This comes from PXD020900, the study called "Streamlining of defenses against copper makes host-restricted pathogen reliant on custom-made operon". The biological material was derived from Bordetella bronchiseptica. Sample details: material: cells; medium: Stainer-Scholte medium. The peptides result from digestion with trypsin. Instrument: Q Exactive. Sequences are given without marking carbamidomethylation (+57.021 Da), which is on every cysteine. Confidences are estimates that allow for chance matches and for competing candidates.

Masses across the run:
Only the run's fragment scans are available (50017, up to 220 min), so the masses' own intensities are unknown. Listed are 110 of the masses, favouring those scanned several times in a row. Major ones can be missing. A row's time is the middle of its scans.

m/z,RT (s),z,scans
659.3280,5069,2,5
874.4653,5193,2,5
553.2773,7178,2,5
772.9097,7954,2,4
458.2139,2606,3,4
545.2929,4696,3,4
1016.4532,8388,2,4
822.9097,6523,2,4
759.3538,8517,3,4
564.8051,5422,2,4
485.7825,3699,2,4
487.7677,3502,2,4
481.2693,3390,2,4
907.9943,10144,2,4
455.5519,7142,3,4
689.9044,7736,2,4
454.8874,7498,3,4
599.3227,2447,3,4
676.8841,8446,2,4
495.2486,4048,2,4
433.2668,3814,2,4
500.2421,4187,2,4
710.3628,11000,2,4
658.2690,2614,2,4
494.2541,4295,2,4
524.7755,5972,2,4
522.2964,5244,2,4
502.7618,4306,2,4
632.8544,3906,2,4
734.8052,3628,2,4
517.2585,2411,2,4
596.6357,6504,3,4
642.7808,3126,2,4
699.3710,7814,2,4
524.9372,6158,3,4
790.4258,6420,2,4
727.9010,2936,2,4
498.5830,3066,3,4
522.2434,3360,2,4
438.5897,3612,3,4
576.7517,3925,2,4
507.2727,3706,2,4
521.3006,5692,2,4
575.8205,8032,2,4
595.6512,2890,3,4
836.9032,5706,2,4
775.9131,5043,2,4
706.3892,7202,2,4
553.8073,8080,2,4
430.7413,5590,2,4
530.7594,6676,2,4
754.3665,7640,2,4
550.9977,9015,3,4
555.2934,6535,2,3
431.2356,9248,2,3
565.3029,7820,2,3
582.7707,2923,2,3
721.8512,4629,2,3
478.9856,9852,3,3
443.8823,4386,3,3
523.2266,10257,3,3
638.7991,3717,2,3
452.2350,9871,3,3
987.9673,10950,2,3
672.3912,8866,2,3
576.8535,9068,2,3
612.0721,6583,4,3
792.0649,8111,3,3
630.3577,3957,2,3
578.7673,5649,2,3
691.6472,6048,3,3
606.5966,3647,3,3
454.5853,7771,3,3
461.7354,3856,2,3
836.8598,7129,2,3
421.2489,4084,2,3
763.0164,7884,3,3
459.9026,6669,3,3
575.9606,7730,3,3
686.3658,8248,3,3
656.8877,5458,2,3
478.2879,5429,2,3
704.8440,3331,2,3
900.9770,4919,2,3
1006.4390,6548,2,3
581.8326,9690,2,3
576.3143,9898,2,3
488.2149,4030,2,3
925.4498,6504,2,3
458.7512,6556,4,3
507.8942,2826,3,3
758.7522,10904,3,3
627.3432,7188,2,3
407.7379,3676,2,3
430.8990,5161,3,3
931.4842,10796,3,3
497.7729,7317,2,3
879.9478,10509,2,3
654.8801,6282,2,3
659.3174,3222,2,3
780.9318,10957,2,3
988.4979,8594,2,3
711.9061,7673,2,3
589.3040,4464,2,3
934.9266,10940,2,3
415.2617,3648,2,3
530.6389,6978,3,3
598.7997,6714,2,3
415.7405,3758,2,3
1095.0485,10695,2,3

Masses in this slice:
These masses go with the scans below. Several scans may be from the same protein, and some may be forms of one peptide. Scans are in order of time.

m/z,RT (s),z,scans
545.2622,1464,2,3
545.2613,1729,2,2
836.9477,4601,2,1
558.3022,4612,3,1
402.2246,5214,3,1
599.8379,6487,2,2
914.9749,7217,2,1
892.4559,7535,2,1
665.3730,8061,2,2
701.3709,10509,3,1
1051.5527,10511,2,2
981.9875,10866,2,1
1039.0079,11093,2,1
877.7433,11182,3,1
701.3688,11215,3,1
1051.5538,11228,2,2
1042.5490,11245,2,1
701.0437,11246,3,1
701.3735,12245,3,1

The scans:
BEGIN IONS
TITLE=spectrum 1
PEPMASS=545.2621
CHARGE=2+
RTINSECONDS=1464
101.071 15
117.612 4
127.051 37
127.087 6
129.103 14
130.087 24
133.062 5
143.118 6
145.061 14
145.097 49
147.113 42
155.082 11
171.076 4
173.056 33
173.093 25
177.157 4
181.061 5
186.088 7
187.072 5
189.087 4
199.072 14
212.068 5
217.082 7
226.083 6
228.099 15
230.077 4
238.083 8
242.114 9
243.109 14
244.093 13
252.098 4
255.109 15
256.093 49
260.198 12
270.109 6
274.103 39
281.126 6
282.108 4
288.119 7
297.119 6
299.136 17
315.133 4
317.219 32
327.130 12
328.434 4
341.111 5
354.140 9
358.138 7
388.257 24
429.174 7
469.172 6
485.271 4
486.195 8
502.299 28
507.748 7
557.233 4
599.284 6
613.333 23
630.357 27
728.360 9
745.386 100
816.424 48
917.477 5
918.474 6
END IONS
Top candidate: GDTADQNAGIK
Posterior probability: 99%
From: Chaperonin GroEL (groEL, Q7WNS4)
Peak annotations:
| m/z | ion |
|---|---|
| 147.113 | y(1) |
| 260.198 | y(2) |
| 317.219 | y(3) |
| 388.257 | y(4) |
| 502.299 | y(5) |
| 630.357 | y(6) |
| 745.386 | y(7) |
| 816.424 | y(8) |
| 917.477 | y(9) |
| 173.056 | b(2) |
| 274.103 | b(3) |
| 129.103 | y(1)-H2O |
| 130.087 | y(1)-NH3 |
| 485.271 | y(5)-NH3 |
| 613.333 | y(6)-NH3 |
| 728.360 | y(7)-NH3 |
| 507.748 | y(10)-H2O 2+ |
| 256.093 | b(3)-H2O |
| 327.130 | b(4)-H2O |
| 145.061 | a(2) |
| 145.097 | int. TA-CO |
| 155.082 | int. TA-H2O |
| 173.093 | int. TA |
| 186.088 | int. NA |
| 187.072 | int. AD |
| 189.087 | int. DT-CO |
| 199.072 | int. DT-H2O |
| 217.082 | int. DT |
| 243.109 | int. QN |
| 244.093 | int. DQ |
| 270.109 | int. DTA-H2O |
| 288.119 | int. DTA |
| 315.133 | int. ADQ |
| 358.138 | int. DQN |
| 429.174 | int. ADQN |
| 101.071 | imm. Q |
| 918.474 | y(9) M+1 |

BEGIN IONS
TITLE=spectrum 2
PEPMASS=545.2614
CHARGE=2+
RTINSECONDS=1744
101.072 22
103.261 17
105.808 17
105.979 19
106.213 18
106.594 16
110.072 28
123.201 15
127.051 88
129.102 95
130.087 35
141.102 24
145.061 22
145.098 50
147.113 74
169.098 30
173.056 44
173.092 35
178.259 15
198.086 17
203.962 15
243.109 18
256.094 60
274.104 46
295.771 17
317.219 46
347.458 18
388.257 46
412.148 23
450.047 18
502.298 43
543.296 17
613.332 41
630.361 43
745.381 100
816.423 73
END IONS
The same precursor as scan 1, but 5 min later. Shared peaks include scan 1's b(3), y(1), y(3), y(4), y(5), y(6), y(7) and y(8).
Top candidate: GDTADQNAGIK
Posterior probability: 99%
From: Chaperonin GroEL (groEL, Q7WNS4)
Peak annotations:
| m/z | ion |
|---|---|
| 147.113 | y(1) |
| 317.219 | y(3) |
| 388.257 | y(4) |
| 502.298 | y(5) |
| 630.361 | y(6) |
| 745.381 | y(7) |
| 816.423 | y(8) |
| 173.056 | b(2) |
| 274.104 | b(3) |
| 129.102 | y(1)-H2O |
| 130.087 | y(1)-NH3 |
| 613.332 | y(6)-NH3 |
| 256.094 | b(3)-H2O |
| 145.061 | a(2) |
| 145.098 | int. TA-CO |
| 173.092 | int. TA |
| 243.109 | int. QN |
| 101.072 | imm. Q |

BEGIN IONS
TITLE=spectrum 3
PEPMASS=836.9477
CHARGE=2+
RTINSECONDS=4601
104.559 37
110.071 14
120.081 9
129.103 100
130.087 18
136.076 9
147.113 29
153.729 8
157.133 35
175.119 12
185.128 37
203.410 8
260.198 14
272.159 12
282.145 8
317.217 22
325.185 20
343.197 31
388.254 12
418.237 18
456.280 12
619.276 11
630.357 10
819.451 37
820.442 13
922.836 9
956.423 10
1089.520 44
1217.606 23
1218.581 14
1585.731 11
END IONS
Relative to scan 1, this peptide measures about 583.37 Da heavier. The peaks in common include scan 1's y(1), y(2), y(3), y(4) and y(6).
Top candidate: AITGLKGDTADQNAGIK
Posterior probability: 99%
From: Chaperonin GroEL (groEL, Q7WNS4)
Peak annotations:
| m/z | ion |
|---|---|
| 147.113 | y(1) |
| 260.198 | y(2) |
| 317.217 | y(3) |
| 388.254 | y(4) |
| 630.357 | y(6) |
| 1089.520 | y(11) |
| 1217.606 | y(12) |
| 185.128 | b(2) |
| 343.197 | b(4) |
| 456.280 | b(5) |
| 129.103 | y(1)-H2O |
| 130.087 | y(1)-NH3 |
| 325.185 | b(4)-H2O |
| 157.133 | a(2) |
| 272.159 | int. ITG |

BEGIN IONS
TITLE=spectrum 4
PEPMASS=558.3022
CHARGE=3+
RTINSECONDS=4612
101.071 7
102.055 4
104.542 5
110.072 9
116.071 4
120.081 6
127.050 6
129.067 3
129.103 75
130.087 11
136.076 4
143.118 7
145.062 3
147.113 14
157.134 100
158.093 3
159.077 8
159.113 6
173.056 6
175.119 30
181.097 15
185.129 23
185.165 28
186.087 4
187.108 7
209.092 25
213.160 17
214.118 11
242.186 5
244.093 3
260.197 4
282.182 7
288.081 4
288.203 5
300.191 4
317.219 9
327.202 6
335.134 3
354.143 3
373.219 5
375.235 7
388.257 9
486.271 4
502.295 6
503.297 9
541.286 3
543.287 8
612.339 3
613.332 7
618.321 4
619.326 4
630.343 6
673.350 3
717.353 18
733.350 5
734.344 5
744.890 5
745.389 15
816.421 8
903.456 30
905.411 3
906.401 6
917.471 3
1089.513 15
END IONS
Same neutral mass as scan 3, in a different charge state and at about the same time. Shared peaks include scan 3's b(2), y(1), y(2), y(3), y(4) and y(11).
Top candidate: AITGLKGDTADQNAGIK
Posterior probability: 99%
From: Chaperonin GroEL (groEL, Q7WNS4)
Peak annotations:
| m/z | ion |
|---|---|
| 147.113 | y(1) |
| 260.197 | y(2) |
| 317.219 | y(3) |
| 159.113 | y(3) 2+ |
| 388.257 | y(4) |
| 502.295 | y(5) |
| 745.389 | y(7) |
| 816.421 | y(8) |
| 917.471 | y(9) |
| 1089.513 | y(11) |
| 744.890 | y(15) 2+ |
| 185.129 | b(2) |
| 129.103 | y(1)-H2O |
| 130.087 | y(1)-NH3 |
| 242.186 | y(2)-H2O |
| 300.191 | y(3)-NH3 |
| 613.332 | y(6)-NH3 |
| 157.134 | a(2) |
| 101.071 | imm. Q |

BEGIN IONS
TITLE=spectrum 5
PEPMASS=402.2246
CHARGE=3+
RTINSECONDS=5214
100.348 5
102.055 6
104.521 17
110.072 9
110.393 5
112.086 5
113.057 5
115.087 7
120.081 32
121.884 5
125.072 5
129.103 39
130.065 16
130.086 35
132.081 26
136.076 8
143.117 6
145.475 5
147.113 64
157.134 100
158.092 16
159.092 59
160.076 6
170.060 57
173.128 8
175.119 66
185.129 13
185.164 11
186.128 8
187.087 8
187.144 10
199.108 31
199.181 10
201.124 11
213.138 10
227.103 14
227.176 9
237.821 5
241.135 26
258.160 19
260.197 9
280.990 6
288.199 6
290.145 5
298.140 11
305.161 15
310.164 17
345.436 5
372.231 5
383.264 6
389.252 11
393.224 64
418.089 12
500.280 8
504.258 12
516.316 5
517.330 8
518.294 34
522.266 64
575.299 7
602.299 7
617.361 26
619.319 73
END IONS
Top candidate: no confident match

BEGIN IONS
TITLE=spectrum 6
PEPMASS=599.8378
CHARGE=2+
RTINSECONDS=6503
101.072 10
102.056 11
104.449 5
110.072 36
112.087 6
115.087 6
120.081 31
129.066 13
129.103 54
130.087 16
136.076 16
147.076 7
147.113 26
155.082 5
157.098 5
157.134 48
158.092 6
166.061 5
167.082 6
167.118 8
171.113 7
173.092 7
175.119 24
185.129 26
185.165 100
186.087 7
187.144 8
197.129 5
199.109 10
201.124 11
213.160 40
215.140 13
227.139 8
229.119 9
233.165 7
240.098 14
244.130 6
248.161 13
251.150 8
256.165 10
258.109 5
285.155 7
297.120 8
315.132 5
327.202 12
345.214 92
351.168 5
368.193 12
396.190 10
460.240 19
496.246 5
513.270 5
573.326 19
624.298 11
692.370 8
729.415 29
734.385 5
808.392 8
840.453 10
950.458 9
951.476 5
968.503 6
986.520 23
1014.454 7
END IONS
Top candidate: LVEQGVLDPTK
Posterior probability: 99%
From: Chaperonin GroEL (groEL, Q7WNS4)
Peak annotations:
| m/z | ion |
|---|---|
| 147.113 | y(1) |
| 248.161 | y(2) |
| 345.214 | y(3) |
| 460.240 | y(4) |
| 573.326 | y(5) |
| 729.415 | y(7) |
| 986.520 | y(9) |
| 213.160 | b(2) |
| 129.103 | y(1)-H2O |
| 130.087 | y(1)-NH3 |
| 327.202 | y(3)-H2O |
| 840.453 | y(8)-NH3 |
| 968.503 | y(9)-H2O |
| 185.165 | a(2) |
| 157.098 | int. GV |
| 158.092 | int. QG-CO |
| 171.113 | int. PT-CO |
| 186.087 | int. QG |
| 199.109 | int. PT |
| 201.124 | int. VE-CO |
| 229.119 | int. VE |
| 240.098 | int. EQ-H2O |
| 258.109 | int. EQ |
| 285.155 | int. QGV |
| 297.120 | int. EQG-H2O |
| 315.132 | int. EQG |
| 101.072 | imm. Q |
| 102.056 | imm. E |

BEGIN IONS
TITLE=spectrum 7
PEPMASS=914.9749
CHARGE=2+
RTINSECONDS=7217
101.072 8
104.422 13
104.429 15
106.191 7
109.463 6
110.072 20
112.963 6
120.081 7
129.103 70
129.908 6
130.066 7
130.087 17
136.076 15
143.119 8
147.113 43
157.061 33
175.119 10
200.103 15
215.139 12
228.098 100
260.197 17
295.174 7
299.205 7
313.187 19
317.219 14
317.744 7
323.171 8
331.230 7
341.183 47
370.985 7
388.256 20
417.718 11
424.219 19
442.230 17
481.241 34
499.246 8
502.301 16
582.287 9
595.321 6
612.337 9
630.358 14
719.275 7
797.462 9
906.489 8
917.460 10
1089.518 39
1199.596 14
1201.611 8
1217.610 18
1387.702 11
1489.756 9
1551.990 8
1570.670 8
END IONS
Against scan 4, this peptide measures about 156.05 Da heavier. The peaks in common include that scan's y(1), y(2), y(3), y(4), y(5) and y(11). Moved by the same mass: that scan's b(2) to 341.183 (b(3) here).
Top candidate: [+27.9949]-QAITGLKGDTADQNAGIK
Posterior probability: 90%
From: Chaperonin GroEL (groEL, Q7WNS4)
Peak annotations:
| m/z | ion |
|---|---|
| 147.113 | y(1) |
| 260.197 | y(2) |
| 317.219 | y(3) |
| 388.256 | y(4) |
| 502.301 | y(5) |
| 630.358 | y(6) |
| 1089.518 | y(11) |
| 1217.610 | y(12) |
| 157.061 | b(1) |
| 228.098 | b(2) |
| 341.183 | b(3) |
| 442.230 | b(4) |
| 499.246 | b(5) |
| 612.337 | b(6) |
| 1199.596 | b(12) |
| 129.103 | y(1)-H2O |
| 130.087 | y(1)-NH3 |
| 323.171 | b(3)-H2O |
| 424.219 | b(4)-H2O |
| 481.241 | b(5)-H2O |
| 200.103 | a(2) |
| 313.187 | a(3) |
| 215.139 | int. IT |
| 101.072 | imm. Q |

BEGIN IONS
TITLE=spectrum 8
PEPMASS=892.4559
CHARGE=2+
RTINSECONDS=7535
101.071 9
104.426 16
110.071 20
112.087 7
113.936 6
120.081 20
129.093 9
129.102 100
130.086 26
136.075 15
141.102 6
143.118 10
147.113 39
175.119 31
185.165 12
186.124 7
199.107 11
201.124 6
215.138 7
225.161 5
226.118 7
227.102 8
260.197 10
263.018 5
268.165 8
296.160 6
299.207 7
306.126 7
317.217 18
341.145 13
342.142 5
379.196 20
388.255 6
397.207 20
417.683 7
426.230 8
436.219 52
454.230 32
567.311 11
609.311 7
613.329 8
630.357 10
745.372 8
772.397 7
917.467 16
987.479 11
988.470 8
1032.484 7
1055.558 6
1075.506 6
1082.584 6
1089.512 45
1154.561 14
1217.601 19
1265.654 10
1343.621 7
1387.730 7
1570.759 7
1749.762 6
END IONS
Compared with scan 7, this peptide measures about 45.04 Da lighter. Shared peaks include that scan's y(1), y(2), y(3), y(4), y(6), y(11) and y(12). Shifted by that mass: that scan's b(6) to 567.311, b(12) to 1154.561.
Top candidate: [-17.0265]-QAITGLKGDTADQNAGIK
Posterior probability: 90%
From: Chaperonin GroEL (groEL, Q7WNS4)
Peak annotations:
| m/z | ion |
|---|---|
| 147.113 | y(1) |
| 260.197 | y(2) |
| 317.217 | y(3) |
| 388.255 | y(4) |
| 630.357 | y(6) |
| 745.372 | y(7) |
| 917.467 | y(9) |
| 1032.484 | y(10) |
| 1089.512 | y(11) |
| 1217.601 | y(12) |
| 609.311 | y(12) 2+ |
| 1387.730 | y(14) |
| 296.160 | b(3) |
| 397.207 | b(4) |
| 454.230 | b(5) |
| 567.311 | b(6) |
| 1154.561 | b(12) |
| 129.102 | y(1)-H2O |
| 130.086 | y(1)-NH3 |
| 299.207 | y(3)-H2O |
| 613.329 | y(6)-NH3 |
| 379.196 | b(4)-H2O |
| 436.219 | b(5)-H2O |
| 268.165 | a(3) |
| 426.230 | a(5) |
| 186.124 | int. KG |
| 215.138 | int. IT |
| 101.071 | imm. Q |

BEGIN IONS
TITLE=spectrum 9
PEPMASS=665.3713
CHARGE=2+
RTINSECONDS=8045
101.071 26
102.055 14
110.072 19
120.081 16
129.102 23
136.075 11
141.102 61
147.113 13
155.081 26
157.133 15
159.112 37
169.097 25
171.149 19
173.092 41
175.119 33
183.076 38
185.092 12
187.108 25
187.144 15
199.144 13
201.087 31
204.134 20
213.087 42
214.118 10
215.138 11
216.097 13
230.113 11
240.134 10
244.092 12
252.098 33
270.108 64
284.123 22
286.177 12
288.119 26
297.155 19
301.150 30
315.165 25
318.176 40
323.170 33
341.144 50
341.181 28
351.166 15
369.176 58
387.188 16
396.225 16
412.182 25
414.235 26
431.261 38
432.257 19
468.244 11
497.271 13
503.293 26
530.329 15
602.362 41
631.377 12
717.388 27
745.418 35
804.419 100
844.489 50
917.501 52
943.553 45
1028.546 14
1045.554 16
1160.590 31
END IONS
Top candidate: EASVVVNTVLNGK
Posterior probability: 99%
From: Chaperonin GroEL (groEL, Q7WNS4)
Peak annotations:
| m/z | ion |
|---|---|
| 147.113 | y(1) |
| 204.134 | y(2) |
| 318.176 | y(3) |
| 431.261 | y(4) |
| 530.329 | y(5) |
| 631.377 | y(6) |
| 745.418 | y(7) |
| 844.489 | y(8) |
| 943.553 | y(9) |
| 201.087 | b(2) |
| 288.119 | b(3) |
| 387.188 | b(4) |
| 129.102 | y(1)-H2O |
| 187.108 | y(2)-NH3 |
| 301.150 | y(3)-NH3 |
| 414.235 | y(4)-NH3 |
| 183.076 | b(2)-H2O |
| 270.108 | b(3)-H2O |
| 369.176 | b(4)-H2O |
| 468.244 | b(5)-H2O |
| 102.055 | a(1) |
| 173.092 | a(2) |
| 286.177 | int. SVV |
| 297.155 | int. VNT-H2O |
| 315.165 | int. VNT |

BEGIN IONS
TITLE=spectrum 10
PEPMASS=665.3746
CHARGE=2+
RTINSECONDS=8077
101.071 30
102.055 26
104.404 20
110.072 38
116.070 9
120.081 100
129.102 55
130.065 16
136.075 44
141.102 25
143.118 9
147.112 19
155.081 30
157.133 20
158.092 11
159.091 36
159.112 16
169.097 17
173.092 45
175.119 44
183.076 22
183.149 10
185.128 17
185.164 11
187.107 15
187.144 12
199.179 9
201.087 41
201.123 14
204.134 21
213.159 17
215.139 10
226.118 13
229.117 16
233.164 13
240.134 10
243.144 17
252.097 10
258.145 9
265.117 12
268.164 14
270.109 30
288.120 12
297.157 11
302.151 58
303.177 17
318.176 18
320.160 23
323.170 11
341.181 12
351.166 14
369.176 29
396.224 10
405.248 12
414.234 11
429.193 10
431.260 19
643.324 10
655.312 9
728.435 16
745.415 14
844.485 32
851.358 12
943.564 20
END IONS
The same precursor as scan 9. Recurring here: scan 9's b(3), y(1), y(2), y(3), y(4), y(7), y(8) and y(9).
Top candidate: EASVVVNTVLNGK
Posterior probability: 99%
From: Chaperonin GroEL (groEL, Q7WNS4)
Peak annotations:
| m/z | ion |
|---|---|
| 147.112 | y(1) |
| 204.134 | y(2) |
| 318.176 | y(3) |
| 431.260 | y(4) |
| 745.415 | y(7) |
| 844.485 | y(8) |
| 943.564 | y(9) |
| 201.087 | b(2) |
| 288.120 | b(3) |
| 129.102 | y(1)-H2O |
| 187.107 | y(2)-NH3 |
| 414.234 | y(4)-NH3 |
| 183.076 | b(2)-H2O |
| 270.109 | b(3)-H2O |
| 369.176 | b(4)-H2O |
| 102.055 | a(1) |
| 173.092 | a(2) |
| 240.134 | int. ASV-H2O |
| 258.145 | int. ASV |

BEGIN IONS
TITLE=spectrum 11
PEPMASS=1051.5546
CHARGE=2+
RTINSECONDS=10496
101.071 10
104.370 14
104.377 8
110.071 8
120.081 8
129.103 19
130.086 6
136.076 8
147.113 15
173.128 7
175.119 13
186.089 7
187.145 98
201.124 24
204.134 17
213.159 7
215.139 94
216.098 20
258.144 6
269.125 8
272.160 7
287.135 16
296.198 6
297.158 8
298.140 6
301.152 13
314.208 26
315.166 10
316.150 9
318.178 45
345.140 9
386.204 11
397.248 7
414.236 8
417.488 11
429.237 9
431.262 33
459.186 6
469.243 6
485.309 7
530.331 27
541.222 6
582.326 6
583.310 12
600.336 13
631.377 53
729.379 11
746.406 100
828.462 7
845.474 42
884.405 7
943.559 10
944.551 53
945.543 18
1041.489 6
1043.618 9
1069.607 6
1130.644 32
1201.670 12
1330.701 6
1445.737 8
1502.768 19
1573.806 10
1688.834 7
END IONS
Relative to scan 10, this peptide measures about 772.36 Da heavier. Shared peaks include that scan's y(1), y(2), y(3) and y(4).
Top candidate: TIVTNAGDEASVVVN[+0.9840]TVLNGK
Posterior probability: 99%
From: Chaperonin GroEL (groEL, Q7WNS4)
Peak annotations:
| m/z | ion |
|---|---|
| 147.113 | y(1) |
| 204.134 | y(2) |
| 318.178 | y(3) |
| 431.262 | y(4) |
| 530.331 | y(5) |
| 631.377 | y(6) |
| 746.406 | y(7) |
| 845.474 | y(8) |
| 944.551 | y(9) |
| 1043.618 | y(10) |
| 1130.644 | y(11) |
| 1201.670 | y(12) |
| 1502.768 | y(15) |
| 1573.806 | y(16) |
| 215.139 | b(2) |
| 314.208 | b(3) |
| 600.336 | b(6) |
| 129.103 | y(1)-H2O |
| 130.086 | y(1)-NH3 |
| 301.152 | y(3)-NH3 |
| 414.236 | y(4)-NH3 |
| 729.379 | y(7)-NH3 |
| 296.198 | b(3)-H2O |
| 397.248 | b(4)-H2O |
| 582.326 | b(6)-H2O |
| 583.310 | b(6)-NH3 |
| 884.405 | b(9)-NH3 |
| 1041.489 | b(11)-H2O |
| 187.145 | a(2) |
| 173.128 | int. VT-CO |
| 186.089 | int. NA |
| 201.124 | int. VT |
| 213.159 | int. IV |
| 216.098 | int. TN |
| 258.144 | int. ASV |
| 269.125 | int. TNA-H2O |
| 287.135 | int. TNA |
| 297.158 | int. VTN-H2O |
| 298.140 | int. VN[+0.9840]T-H2O |
| 315.166 | int. VTN |
| 316.150 | int. VN[+0.9840]T |
| 386.204 | int. VTNA |
| 429.237 | int. N[+0.9840]TVL |

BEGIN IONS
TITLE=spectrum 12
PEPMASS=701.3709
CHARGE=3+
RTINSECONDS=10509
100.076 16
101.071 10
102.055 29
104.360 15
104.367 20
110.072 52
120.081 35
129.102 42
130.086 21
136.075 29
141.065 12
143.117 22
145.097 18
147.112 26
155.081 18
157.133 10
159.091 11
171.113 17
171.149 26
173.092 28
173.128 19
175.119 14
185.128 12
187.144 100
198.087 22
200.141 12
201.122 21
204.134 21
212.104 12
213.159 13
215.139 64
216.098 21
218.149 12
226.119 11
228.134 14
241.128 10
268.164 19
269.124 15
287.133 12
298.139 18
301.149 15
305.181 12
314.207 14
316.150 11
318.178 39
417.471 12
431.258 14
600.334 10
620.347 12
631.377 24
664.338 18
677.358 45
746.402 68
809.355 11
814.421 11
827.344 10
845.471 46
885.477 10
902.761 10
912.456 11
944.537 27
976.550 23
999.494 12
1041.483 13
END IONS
The same neutral mass as scan 11, at another charge and at about the same time. Recurring here: that scan's y(1), y(2), y(3), y(4), y(6), y(7), y(8) and y(9).
Top candidate: TIVTNAGDEASVVVN[+0.9840]TVLNGK
Posterior probability: 99%
From: Chaperonin GroEL (groEL, Q7WNS4)
Peak annotations:
| m/z | ion |
|---|---|
| 147.112 | y(1) |
| 204.134 | y(2) |
| 318.178 | y(3) |
| 431.258 | y(4) |
| 631.377 | y(6) |
| 746.402 | y(7) |
| 845.471 | y(8) |
| 944.537 | y(9) |
| 215.139 | b(2) |
| 314.207 | b(3) |
| 600.334 | b(6) |
| 129.102 | y(1)-H2O |
| 130.086 | y(1)-NH3 |
| 301.149 | y(3)-NH3 |
| 1041.483 | b(11)-H2O |
| 187.144 | a(2) |
| 269.124 | int. TNA-H2O |
| 287.133 | int. TNA |
| 298.139 | int. VN[+0.9840]T-H2O |
| 316.150 | int. VN[+0.9840]T |
| 102.055 | imm. E |

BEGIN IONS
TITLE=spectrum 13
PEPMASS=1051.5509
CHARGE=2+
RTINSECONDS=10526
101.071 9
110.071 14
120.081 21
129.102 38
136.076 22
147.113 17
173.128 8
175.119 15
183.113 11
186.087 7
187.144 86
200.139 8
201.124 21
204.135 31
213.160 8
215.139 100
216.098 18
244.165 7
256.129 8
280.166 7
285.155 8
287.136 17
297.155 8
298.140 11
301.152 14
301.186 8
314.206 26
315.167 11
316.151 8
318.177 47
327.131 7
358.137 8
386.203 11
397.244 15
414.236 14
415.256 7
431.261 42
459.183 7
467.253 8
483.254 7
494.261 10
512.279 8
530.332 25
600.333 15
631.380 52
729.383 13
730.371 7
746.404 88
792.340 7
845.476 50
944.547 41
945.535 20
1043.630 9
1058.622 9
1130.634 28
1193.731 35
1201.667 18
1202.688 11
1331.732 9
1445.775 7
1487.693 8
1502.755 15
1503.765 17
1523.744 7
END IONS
The same neutral mass as scan 12, at another charge and at about the same time. The peaks in common include that scan's y(1), y(2), y(3), y(4), y(6), y(7), y(8) and y(9).
Top candidate: TIVTNAGDEASVVVN[+0.9840]TVLNGK
Posterior probability: 99%
From: Chaperonin GroEL (groEL, Q7WNS4)
Peak annotations:
| m/z | ion |
|---|---|
| 147.113 | y(1) |
| 204.135 | y(2) |
| 318.177 | y(3) |
| 431.261 | y(4) |
| 530.332 | y(5) |
| 631.380 | y(6) |
| 746.404 | y(7) |
| 845.476 | y(8) |
| 944.547 | y(9) |
| 1130.634 | y(11) |
| 1201.667 | y(12) |
| 1502.755 | y(15) |
| 215.139 | b(2) |
| 314.206 | b(3) |
| 415.256 | b(4) |
| 600.333 | b(6) |
| 129.102 | y(1)-H2O |
| 301.152 | y(3)-NH3 |
| 414.236 | y(4)-NH3 |
| 729.383 | y(7)-NH3 |
| 397.244 | b(4)-H2O |
| 512.279 | b(5)-NH3 |
| 187.144 | a(2) |
| 173.128 | int. VT-CO |
| 183.113 | int. VT-H2O |
| 186.087 | int. NA |
| 201.124 | int. VT |
| 213.160 | int. IV |
| 216.098 | int. TN |
| 285.155 | int. LNG |
| 287.136 | int. TNA |
| 297.155 | int. VTN-H2O |
| 298.140 | int. VN[+0.9840]T-H2O |
| 315.167 | int. VTN |
| 316.151 | int. VN[+0.9840]T |
| 358.137 | int. NAGD |
| 386.203 | int. VTNA |
| 1503.765 | y(15) M+1 |

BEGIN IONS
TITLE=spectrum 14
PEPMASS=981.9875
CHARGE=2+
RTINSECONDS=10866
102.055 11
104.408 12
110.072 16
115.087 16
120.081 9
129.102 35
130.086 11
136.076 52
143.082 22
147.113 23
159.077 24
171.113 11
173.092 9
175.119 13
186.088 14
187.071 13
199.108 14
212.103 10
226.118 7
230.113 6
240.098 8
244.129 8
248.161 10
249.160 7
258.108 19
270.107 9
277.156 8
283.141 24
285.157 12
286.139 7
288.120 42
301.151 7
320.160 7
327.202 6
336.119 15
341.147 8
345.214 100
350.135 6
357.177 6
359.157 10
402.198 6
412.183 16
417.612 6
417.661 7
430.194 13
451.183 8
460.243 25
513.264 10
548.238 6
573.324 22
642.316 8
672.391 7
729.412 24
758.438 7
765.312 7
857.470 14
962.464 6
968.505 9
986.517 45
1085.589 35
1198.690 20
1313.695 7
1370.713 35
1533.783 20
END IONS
Against scan 6, the neutral mass is about 764.30 Da heavier. Shared peaks include scan 6's y(1), y(2), y(3), y(4), y(5), y(7) and y(9).
Top candidate: AATGEYGDLVEQGVLDPTK
Posterior probability: 99%
From: Chaperonin GroEL (groEL, Q7WNS4)
Peak annotations:
| m/z | ion |
|---|---|
| 147.113 | y(1) |
| 248.161 | y(2) |
| 345.214 | y(3) |
| 460.243 | y(4) |
| 573.324 | y(5) |
| 672.391 | y(6) |
| 729.412 | y(7) |
| 857.470 | y(8) |
| 986.517 | y(9) |
| 1085.589 | y(10) |
| 1313.695 | y(12) |
| 1370.713 | y(13) |
| 1533.783 | y(14) |
| 143.082 | b(2) |
| 244.129 | b(3) |
| 301.151 | b(4) |
| 430.194 | b(5) |
| 765.312 | b(8) |
| 129.102 | y(1)-H2O |
| 130.086 | y(1)-NH3 |
| 327.202 | y(3)-H2O |
| 968.505 | y(9)-H2O |
| 226.118 | b(3)-H2O |
| 283.141 | b(4)-H2O |
| 412.183 | b(5)-H2O |
| 115.087 | a(2) |
| 402.198 | a(5) |
| 159.077 | int. TG |
| 171.113 | int. PT-CO |
| 173.092 | int. AT |
| 186.088 | int. QG |
| 187.071 | int. GE |
| 199.108 | int. PT |
| 212.103 | int. ATG-H2O |
| 230.113 | int. ATG |
| 240.098 | int. EQ-H2O |
| 258.108 | int. EQ |
| 270.107 | int. TGE-H2O |
| 285.157 | int. QGV |
| 286.139 | int. GDL |
| 288.120 | int. TGE |
| 336.119 | int. YGD |
| 350.135 | int. GEY |
| 357.177 | int. VEQ |
| 359.157 | int. ATGE |
| 451.183 | int. TGEY |
| 102.055 | imm. E |
| 136.076 | imm. Y |

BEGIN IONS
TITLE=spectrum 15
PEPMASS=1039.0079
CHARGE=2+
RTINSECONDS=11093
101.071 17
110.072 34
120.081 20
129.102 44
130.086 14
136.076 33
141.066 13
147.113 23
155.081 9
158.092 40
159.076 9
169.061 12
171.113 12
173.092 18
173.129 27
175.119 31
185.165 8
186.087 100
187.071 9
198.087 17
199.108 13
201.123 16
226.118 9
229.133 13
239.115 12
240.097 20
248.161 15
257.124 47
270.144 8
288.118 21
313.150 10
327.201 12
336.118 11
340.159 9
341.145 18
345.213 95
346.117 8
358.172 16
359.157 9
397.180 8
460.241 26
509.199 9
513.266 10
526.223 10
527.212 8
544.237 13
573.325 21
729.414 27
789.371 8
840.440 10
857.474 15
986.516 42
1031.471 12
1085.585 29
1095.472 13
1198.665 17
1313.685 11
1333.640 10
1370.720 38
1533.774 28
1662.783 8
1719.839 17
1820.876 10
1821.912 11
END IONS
Against scan 14, this peptide measures about 114.04 Da heavier. Recurring here: scan 14's y(5), y(7), y(8), y(9), y(10), y(12), y(13) and y(14). Moved by the same mass: that scan's b(2) to 257.124 (b(3) here), b(3) to 358.172 (b(4) here), b(5) to 544.237 (b(6) here).
Top candidate: NAATGEYGDLVEQGVLDPTK
Posterior probability: 99%
From: Chaperonin GroEL (groEL, Q7WNS4)
Peak annotations:
| m/z | ion |
|---|---|
| 147.113 | y(1) |
| 248.161 | y(2) |
| 345.213 | y(3) |
| 460.241 | y(4) |
| 573.325 | y(5) |
| 729.414 | y(7) |
| 857.474 | y(8) |
| 986.516 | y(9) |
| 1085.585 | y(10) |
| 1198.665 | y(11) |
| 1313.685 | y(12) |
| 1370.720 | y(13) |
| 1533.774 | y(14) |
| 1719.839 | y(16) |
| 1820.876 | y(17) |
| 186.087 | b(2) |
| 257.124 | b(3) |
| 358.172 | b(4) |
| 544.237 | b(6) |
| 129.102 | y(1)-H2O |
| 130.086 | y(1)-NH3 |
| 327.201 | y(3)-H2O |
| 840.440 | y(8)-NH3 |
| 169.061 | b(2)-NH3 |
| 239.115 | b(3)-H2O |
| 240.097 | b(3)-NH3 |
| 340.159 | b(4)-H2O |
| 341.145 | b(4)-NH3 |
| 397.180 | b(5)-H2O |
| 526.223 | b(6)-H2O |
| 527.212 | b(6)-NH3 |
| 158.092 | a(2) |
| 229.133 | a(3) |
| 141.066 | int. TG-H2O |
| 155.081 | int. AT-H2O |
| 159.076 | int. TG |
| 171.113 | int. PT-CO |
| 173.092 | int. AT |
| 187.071 | int. GE |
| 199.108 | int. PT |
| 288.118 | int. TGE |
| 336.118 | int. YGD |
| 359.157 | int. ATGE |
| 101.071 | imm. Q |
| 136.076 | imm. Y |

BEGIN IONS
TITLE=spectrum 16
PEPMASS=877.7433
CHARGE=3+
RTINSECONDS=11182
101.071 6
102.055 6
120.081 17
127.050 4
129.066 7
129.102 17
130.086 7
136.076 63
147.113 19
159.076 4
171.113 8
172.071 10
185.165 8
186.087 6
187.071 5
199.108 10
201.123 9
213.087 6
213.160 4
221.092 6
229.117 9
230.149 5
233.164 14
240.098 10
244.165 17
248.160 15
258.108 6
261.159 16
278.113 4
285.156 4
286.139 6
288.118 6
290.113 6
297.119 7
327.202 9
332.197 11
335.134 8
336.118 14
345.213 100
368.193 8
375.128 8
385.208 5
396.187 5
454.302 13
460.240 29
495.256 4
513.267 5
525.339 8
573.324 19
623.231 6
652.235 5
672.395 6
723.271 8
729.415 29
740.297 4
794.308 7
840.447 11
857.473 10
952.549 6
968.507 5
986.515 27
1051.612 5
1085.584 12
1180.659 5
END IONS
Relative to scan 15, the neutral mass is about 554.21 Da heavier. The peaks in common include scan 15's y(2), y(3), y(4), y(5), y(7), y(8), y(9) and y(10). Shifted by that mass: scan 15's b(2) to 740.297 (b(7) here).
Top candidate: GNYGYNAATGEYGDLVEQGVLDPTK
Posterior probability: 99%
From: Chaperonin GroEL (groEL, Q7WNS4)
Peak annotations:
| m/z | ion |
|---|---|
| 147.113 | y(1) |
| 248.160 | y(2) |
| 345.213 | y(3) |
| 460.240 | y(4) |
| 573.324 | y(5) |
| 672.395 | y(6) |
| 729.415 | y(7) |
| 857.473 | y(8) |
| 986.515 | y(9) |
| 1085.584 | y(10) |
| 172.071 | b(2) |
| 335.134 | b(3) |
| 740.297 | b(7) |
| 129.102 | y(1)-H2O |
| 130.086 | y(1)-NH3 |
| 230.149 | y(2)-H2O |
| 327.202 | y(3)-H2O |
| 840.447 | y(8)-NH3 |
| 968.507 | y(9)-H2O |
| 1180.659 | y(11)-H2O |
| 375.128 | b(4)-NH3 |
| 652.235 | b(6)-NH3 |
| 723.271 | b(7)-NH3 |
| 794.308 | b(8)-NH3 |
| 159.076 | int. TG |
| 171.113 | int. PT-CO |
| 185.165 | int. LV-CO |
| 186.087 | int. NA |
| 187.071 | int. GE |
| 199.108 | int. PT |
| 201.123 | int. DL-CO |
| 213.087 | int. DP |
| 213.160 | int. LV |
| 221.092 | int. YG |
| 229.117 | int. DL |
| 240.098 | int. EQ-H2O |
| 258.108 | int. EQ |
| 278.113 | int. NY |
| 285.156 | int. QGV |
| 286.139 | int. GDL |
| 288.118 | int. TGE |
| 336.118 | int. YGD |
| 385.208 | int. GDLV |
| 101.071 | imm. Q |
| 102.055 | imm. E |
| 136.076 | imm. Y |

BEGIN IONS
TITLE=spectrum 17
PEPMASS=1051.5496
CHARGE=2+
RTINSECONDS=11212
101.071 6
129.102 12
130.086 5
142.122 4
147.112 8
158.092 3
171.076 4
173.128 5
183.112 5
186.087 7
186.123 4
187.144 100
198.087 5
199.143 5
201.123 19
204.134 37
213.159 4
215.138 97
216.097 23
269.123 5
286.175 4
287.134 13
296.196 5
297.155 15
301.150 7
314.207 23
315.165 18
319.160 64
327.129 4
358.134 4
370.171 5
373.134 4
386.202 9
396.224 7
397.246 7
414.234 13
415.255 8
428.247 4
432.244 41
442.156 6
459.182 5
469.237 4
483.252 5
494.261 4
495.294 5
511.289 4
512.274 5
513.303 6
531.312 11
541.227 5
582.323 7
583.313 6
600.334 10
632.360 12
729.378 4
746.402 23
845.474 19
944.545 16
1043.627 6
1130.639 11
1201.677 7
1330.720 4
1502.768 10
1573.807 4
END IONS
Same precursor as scan 13, but 11 min later. A modification may sit on another residue here, which would move the fragments between the two sites. The peaks in common include that scan's y(1), y(2), y(7), y(8), y(9), y(11), y(12) and y(15).
Top candidate: TIVTNAGDEASVVVNTVLN[+0.9840]GK
Posterior probability: 99%
From: Chaperonin GroEL (groEL, Q7WNS4)
Peak annotations:
| m/z | ion |
|---|---|
| 147.112 | y(1) |
| 204.134 | y(2) |
| 319.160 | y(3) |
| 432.244 | y(4) |
| 531.312 | y(5) |
| 632.360 | y(6) |
| 746.402 | y(7) |
| 845.474 | y(8) |
| 944.545 | y(9) |
| 1130.639 | y(11) |
| 1201.677 | y(12) |
| 1330.720 | y(13) |
| 1502.768 | y(15) |
| 1573.807 | y(16) |
| 215.138 | b(2) |
| 314.207 | b(3) |
| 415.255 | b(4) |
| 600.334 | b(6) |
| 129.102 | y(1)-H2O |
| 130.086 | y(1)-NH3 |
| 186.123 | y(2)-H2O |
| 301.150 | y(3)-H2O |
| 414.234 | y(4)-H2O |
| 729.378 | y(7)-NH3 |
| 513.303 | y(10)-H2O 2+ |
| 296.196 | b(3)-H2O |
| 397.246 | b(4)-H2O |
| 511.289 | b(5)-H2O |
| 512.274 | b(5)-NH3 |
| 582.323 | b(6)-H2O |
| 583.313 | b(6)-NH3 |
| 187.144 | a(2) |
| 158.092 | int. NA-CO |
| 173.128 | int. VT-CO |
| 183.112 | int. VT-H2O |
| 186.087 | int. NA |
| 198.087 | int. TN-H2O |
| 199.143 | int. VV |
| 201.123 | int. VT |
| 213.159 | int. IV |
| 216.097 | int. TN |
| 269.123 | int. TNA-H2O |
| 286.175 | int. SVV |
| 287.134 | int. TNA |
| 297.155 | int. VTN-H2O |
| 315.165 | int. VTN |
| 358.134 | int. NAGD |
| 373.134 | int. AGDE |
| 386.202 | int. VTNA |
| 428.247 | int. IVTN |

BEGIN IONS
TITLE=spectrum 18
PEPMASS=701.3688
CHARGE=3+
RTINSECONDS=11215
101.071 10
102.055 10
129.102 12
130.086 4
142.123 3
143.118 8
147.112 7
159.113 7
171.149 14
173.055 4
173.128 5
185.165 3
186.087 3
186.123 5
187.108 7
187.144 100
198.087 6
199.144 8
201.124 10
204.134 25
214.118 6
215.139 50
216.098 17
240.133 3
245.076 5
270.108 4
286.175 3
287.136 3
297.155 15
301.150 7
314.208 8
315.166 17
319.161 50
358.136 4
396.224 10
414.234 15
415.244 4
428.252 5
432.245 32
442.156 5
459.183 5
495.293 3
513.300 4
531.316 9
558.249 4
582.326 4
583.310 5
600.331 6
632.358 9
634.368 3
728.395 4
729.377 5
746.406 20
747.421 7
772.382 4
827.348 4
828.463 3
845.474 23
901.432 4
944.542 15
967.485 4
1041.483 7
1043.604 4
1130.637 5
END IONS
The same neutral mass as scan 17, at another charge and at about the same time. Recurring here: scan 17's y(3), y(4), y(5), y(6), y(7), y(8), y(9) and y(11).
Top candidate: TIVTNAGDEASVVVNTVLN[+0.9840]GK
Posterior probability: 99%
From: Chaperonin GroEL (groEL, Q7WNS4)
Peak annotations:
| m/z | ion |
|---|---|
| 147.112 | y(1) |
| 204.134 | y(2) |
| 319.161 | y(3) |
| 432.245 | y(4) |
| 531.316 | y(5) |
| 632.358 | y(6) |
| 746.406 | y(7) |
| 845.474 | y(8) |
| 944.542 | y(9) |
| 1043.604 | y(10) |
| 1130.637 | y(11) |
| 215.139 | b(2) |
| 314.208 | b(3) |
| 600.331 | b(6) |
| 772.382 | b(8) |
| 901.432 | b(9) |
| 129.102 | y(1)-H2O |
| 130.086 | y(1)-NH3 |
| 186.123 | y(2)-H2O |
| 187.108 | y(2)-NH3 |
| 301.150 | y(3)-H2O |
| 728.395 | y(7)-H2O |
| 729.377 | y(7)-NH3 |
| 414.234 | y(8)-H2O 2+ |
| 513.300 | y(10)-H2O 2+ |
| 582.326 | b(6)-H2O |
| 583.310 | b(6)-NH3 |
| 1041.483 | b(11)-H2O |
| 187.144 | a(2) |
| 171.149 | int. VV-CO |
| 173.055 | int. GD |
| 173.128 | int. VT-CO |
| 186.087 | int. NA |
| 198.087 | int. TN-H2O |
| 199.144 | int. VV |
| 201.124 | int. VT |
| 214.118 | int. VN |
| 216.098 | int. TN |
| 245.076 | int. DE |
| 286.175 | int. SVV |
| 287.136 | int. TNA |
| 297.155 | int. VTN-H2O |
| 315.166 | int. VTN |
| 358.136 | int. NAGD |
| 428.252 | int. IVTN |
| 102.055 | imm. E |

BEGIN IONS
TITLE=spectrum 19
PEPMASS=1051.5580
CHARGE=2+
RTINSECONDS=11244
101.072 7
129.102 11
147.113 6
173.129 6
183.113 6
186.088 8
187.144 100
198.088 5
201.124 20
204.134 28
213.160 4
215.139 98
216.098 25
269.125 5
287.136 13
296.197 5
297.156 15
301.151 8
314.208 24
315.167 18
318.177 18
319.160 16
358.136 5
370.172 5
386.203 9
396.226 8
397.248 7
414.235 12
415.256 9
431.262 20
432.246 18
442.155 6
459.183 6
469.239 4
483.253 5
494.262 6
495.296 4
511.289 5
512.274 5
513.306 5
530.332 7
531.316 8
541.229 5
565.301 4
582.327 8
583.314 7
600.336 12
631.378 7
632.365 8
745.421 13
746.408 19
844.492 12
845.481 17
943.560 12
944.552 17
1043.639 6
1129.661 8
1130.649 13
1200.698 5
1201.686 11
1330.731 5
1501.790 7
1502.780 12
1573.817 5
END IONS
The same precursor as scan 11, but 12 min later. The peaks in common include that scan's y(6), y(7), y(8), y(9), y(11), y(12), y(15) and y(16).
Top candidate: TIVTNAGDEASVVVN[+0.9840]TVLNGK
Posterior probability: 50%
Other contenders: TIVTNAGDEASVVVNTVLN[+0.9840]GK, probability 30%; TIVTNAGDEASVVVNTVLNGK with an M+1 precursor, probability 10%
The 1 Da shift has two readings: isotope or deamidation.
From: Chaperonin GroEL (groEL, Q7WNS4)
Peak annotations for the first candidate:
| m/z | ion |
|---|---|
| 147.113 | y(1) |
| 204.134 | y(2) |
| 318.177 | y(3) |
| 431.262 | y(4) |
| 530.332 | y(5) |
| 631.378 | y(6) |
| 746.408 | y(7) |
| 845.481 | y(8) |
| 944.552 | y(9) |
| 1130.649 | y(11) |
| 1201.686 | y(12) |
| 1330.731 | y(13) |
| 1502.780 | y(15) |
| 1573.817 | y(16) |
| 215.139 | b(2) |
| 314.208 | b(3) |
| 415.256 | b(4) |
| 600.336 | b(6) |
| 129.102 | y(1)-H2O |
| 301.151 | y(3)-NH3 |
| 414.235 | y(4)-NH3 |
| 513.306 | y(5)-NH3 |
| 296.197 | b(3)-H2O |
| 397.248 | b(4)-H2O |
| 511.289 | b(5)-H2O |
| 512.274 | b(5)-NH3 |
| 582.327 | b(6)-H2O |
| 583.314 | b(6)-NH3 |
| 187.144 | a(2) |
| 173.129 | int. VT-CO |
| 183.113 | int. VT-H2O |
| 186.088 | int. NA |
| 198.088 | int. TN-H2O |
| 201.124 | int. VT |
| 213.160 | int. IV |
| 216.098 | int. TN |
| 269.125 | int. TNA-H2O |
| 287.136 | int. TNA |
| 297.156 | int. VTN-H2O |
| 315.167 | int. VTN |
| 358.136 | int. NAGD |
| 386.203 | int. VTNA |

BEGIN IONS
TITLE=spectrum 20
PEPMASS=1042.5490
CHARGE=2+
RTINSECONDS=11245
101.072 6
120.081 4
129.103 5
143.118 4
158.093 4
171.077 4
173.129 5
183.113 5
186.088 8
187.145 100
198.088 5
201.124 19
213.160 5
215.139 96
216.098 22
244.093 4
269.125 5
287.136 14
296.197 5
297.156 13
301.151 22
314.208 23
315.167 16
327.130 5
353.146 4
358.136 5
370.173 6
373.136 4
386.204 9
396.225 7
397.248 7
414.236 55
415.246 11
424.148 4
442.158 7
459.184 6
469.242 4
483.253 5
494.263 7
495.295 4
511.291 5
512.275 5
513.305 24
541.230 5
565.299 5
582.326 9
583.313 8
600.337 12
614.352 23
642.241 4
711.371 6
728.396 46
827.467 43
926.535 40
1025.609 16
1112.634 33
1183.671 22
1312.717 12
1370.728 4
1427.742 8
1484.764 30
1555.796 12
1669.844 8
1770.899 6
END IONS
Compared with scan 18, the neutral mass is about 18.00 Da lighter. Shared peaks include scan 18's b(2), b(3) and b(6). Moved by the same mass: scan 18's y(3) to 301.151, y(4) to 414.236, y(5) to 513.305, y(6) to 614.352, y(7) to 728.396.
Top candidate: TIVTNAGDEASVVVNTVLN[-17.0265]GK
Posterior probability: 75%
From: Chaperonin GroEL (groEL, Q7WNS4), if the peptide is right
Peak annotations:
| m/z | ion |
|---|---|
| 301.151 | y(3) |
| 414.236 | y(4) |
| 513.305 | y(5) |
| 614.352 | y(6) |
| 728.396 | y(7) |
| 827.467 | y(8) |
| 926.535 | y(9) |
| 1025.609 | y(10) |
| 1112.634 | y(11) |
| 1183.671 | y(12) |
| 1312.717 | y(13) |
| 1427.742 | y(14) |
| 1484.764 | y(15) |
| 1555.796 | y(16) |
| 1669.844 | y(17) |
| 1770.899 | y(18) |
| 215.139 | b(2) |
| 314.208 | b(3) |
| 600.337 | b(6) |
| 129.103 | y(1)-H2O |
| 396.225 | y(4)-H2O |
| 711.371 | y(7)-NH3 |
| 296.197 | b(3)-H2O |
| 397.248 | b(4)-H2O |
| 511.291 | b(5)-H2O |
| 512.275 | b(5)-NH3 |
| 582.326 | b(6)-H2O |
| 583.313 | b(6)-NH3 |
| 187.145 | a(2) |
| 158.093 | int. NA-CO |
| 173.129 | int. VT-CO |
| 183.113 | int. VT-H2O |
| 186.088 | int. NA |
| 198.088 | int. TN-H2O |
| 201.124 | int. VT |
| 213.160 | int. IV |
| 216.098 | int. TN |
| 244.093 | int. AGD |
| 269.125 | int. TNA-H2O |
| 287.136 | int. TNA |
| 297.156 | int. VTN-H2O |
| 315.167 | int. VTN |
| 358.136 | int. NAGD |
| 373.136 | int. AGDE |
| 386.204 | int. VTNA |

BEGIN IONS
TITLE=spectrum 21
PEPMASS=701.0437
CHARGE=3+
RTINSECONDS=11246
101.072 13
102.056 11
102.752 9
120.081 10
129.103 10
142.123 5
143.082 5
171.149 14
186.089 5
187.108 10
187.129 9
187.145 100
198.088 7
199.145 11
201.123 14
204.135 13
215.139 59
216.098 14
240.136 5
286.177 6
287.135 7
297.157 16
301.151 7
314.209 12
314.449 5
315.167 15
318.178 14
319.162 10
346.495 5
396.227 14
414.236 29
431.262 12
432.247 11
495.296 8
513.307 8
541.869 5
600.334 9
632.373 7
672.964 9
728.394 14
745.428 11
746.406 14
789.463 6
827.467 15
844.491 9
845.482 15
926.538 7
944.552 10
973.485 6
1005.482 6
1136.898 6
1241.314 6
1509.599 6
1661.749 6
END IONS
Relative to scan 18, this peptide measures about 0.98 Da lighter. The peaks in common include scan 18's b(2), b(3), b(6) and y(2). Moved by the same mass: that scan's y(3) to 318.178, y(4) to 431.262, y(7) to 745.428, y(8) to 844.491.
Top candidate: TIVTNAGDEASVVVNTVLNGK
Posterior probability: 90%
From: Chaperonin GroEL (groEL, Q7WNS4)
Peak annotations:
| m/z | ion |
|---|---|
| 204.135 | y(2) |
| 318.178 | y(3) |
| 431.262 | y(4) |
| 745.428 | y(7) |
| 844.491 | y(8) |
| 215.139 | b(2) |
| 314.209 | b(3) |
| 600.334 | b(6) |
| 129.103 | y(1)-H2O |
| 187.108 | y(2)-NH3 |
| 301.151 | y(3)-NH3 |
| 414.236 | y(4)-NH3 |
| 513.307 | y(5)-NH3 |
| 728.394 | y(7)-NH3 |
| 827.467 | y(8)-NH3 |
| 926.538 | y(9)-NH3 |
| 187.145 | a(2) |
| 171.149 | int. VV-CO |
| 186.089 | int. NA |
| 198.088 | int. TN-H2O |
| 199.145 | int. VV |
| 201.123 | int. VT |
| 216.098 | int. TN |
| 286.177 | int. SVV |
| 287.135 | int. TNA |
| 297.157 | int. VTN-H2O |
| 315.167 | int. VTN |
| 102.056 | imm. E |

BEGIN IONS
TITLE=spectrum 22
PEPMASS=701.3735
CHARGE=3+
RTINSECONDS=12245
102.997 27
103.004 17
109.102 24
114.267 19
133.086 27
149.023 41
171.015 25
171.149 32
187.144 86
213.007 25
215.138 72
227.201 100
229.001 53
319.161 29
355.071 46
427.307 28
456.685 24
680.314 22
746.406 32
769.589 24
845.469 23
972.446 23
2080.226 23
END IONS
The same neutral mass as scan 11, at another charge, but 29 min later. A modification may sit on another residue here, which would move the fragments between the two sites. The peaks in common include scan 11's b(2), y(7) and y(8).
Top candidate: TIVTNAGDEASVVVNTVLN[+0.9840]GK
Posterior probability: 85%
From: Chaperonin GroEL (groEL, Q7WNS4)
Peak annotations:
| m/z | ion |
|---|---|
| 319.161 | y(3) |
| 746.406 | y(7) |
| 845.469 | y(8) |
| 215.138 | b(2) |
| 972.446 | b(10) |
| 187.144 | a(2) |

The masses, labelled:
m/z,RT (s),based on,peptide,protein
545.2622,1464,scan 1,GDTADQNAGIK,groEL
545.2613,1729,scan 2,GDTADQNAGIK,groEL
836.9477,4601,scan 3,AITGLKGDTADQNAGIK,groEL
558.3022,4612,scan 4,AITGLKGDTADQNAGIK,groEL
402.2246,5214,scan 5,unknown,-
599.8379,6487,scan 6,LVEQGVLDPTK,groEL
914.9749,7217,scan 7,[+27.9949]-QAITGLKGDTADQNAGIK,groEL
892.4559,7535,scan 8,[-17.0265]-QAITGLKGDTADQNAGIK,groEL
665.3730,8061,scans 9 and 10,EASVVVNTVLNGK,groEL
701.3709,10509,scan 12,TIVTNAGDEASVVVN[+0.9840]TVLNGK,groEL
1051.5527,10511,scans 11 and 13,TIVTNAGDEASVVVN[+0.9840]TVLNGK,groEL
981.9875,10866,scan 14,AATGEYGDLVEQGVLDPTK,groEL
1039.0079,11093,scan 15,NAATGEYGDLVEQGVLDPTK,groEL
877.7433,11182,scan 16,GNYGYNAATGEYGDLVEQGVLDPTK,groEL
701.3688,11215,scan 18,TIVTNAGDEASVVVNTVLN[+0.9840]GK,groEL
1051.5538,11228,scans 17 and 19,TIVTNAGDEASVVVNTVLN[+0.9840]GK,groEL
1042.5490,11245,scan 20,TIVTNAGDEASVVVNTVLN[-17.0265]GK (uncertain),"groEL, if the peptide is right"
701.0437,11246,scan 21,TIVTNAGDEASVVVNTVLNGK,groEL
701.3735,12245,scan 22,TIVTNAGDEASVVVNTVLN[+0.9840]GK,groEL

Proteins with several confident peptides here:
- Scans 1, 2, 3, 4, 6, 7, 8, 9, 10, 11, 12, 13, 14, 15, 16, 17, 18, 19, 21 and 22: 9 peptides of Chaperonin GroEL (groEL, Q7WNS4). These scans cover residues 424-441 and 453-498 of its 547 residues. Scan 20 may belong here too.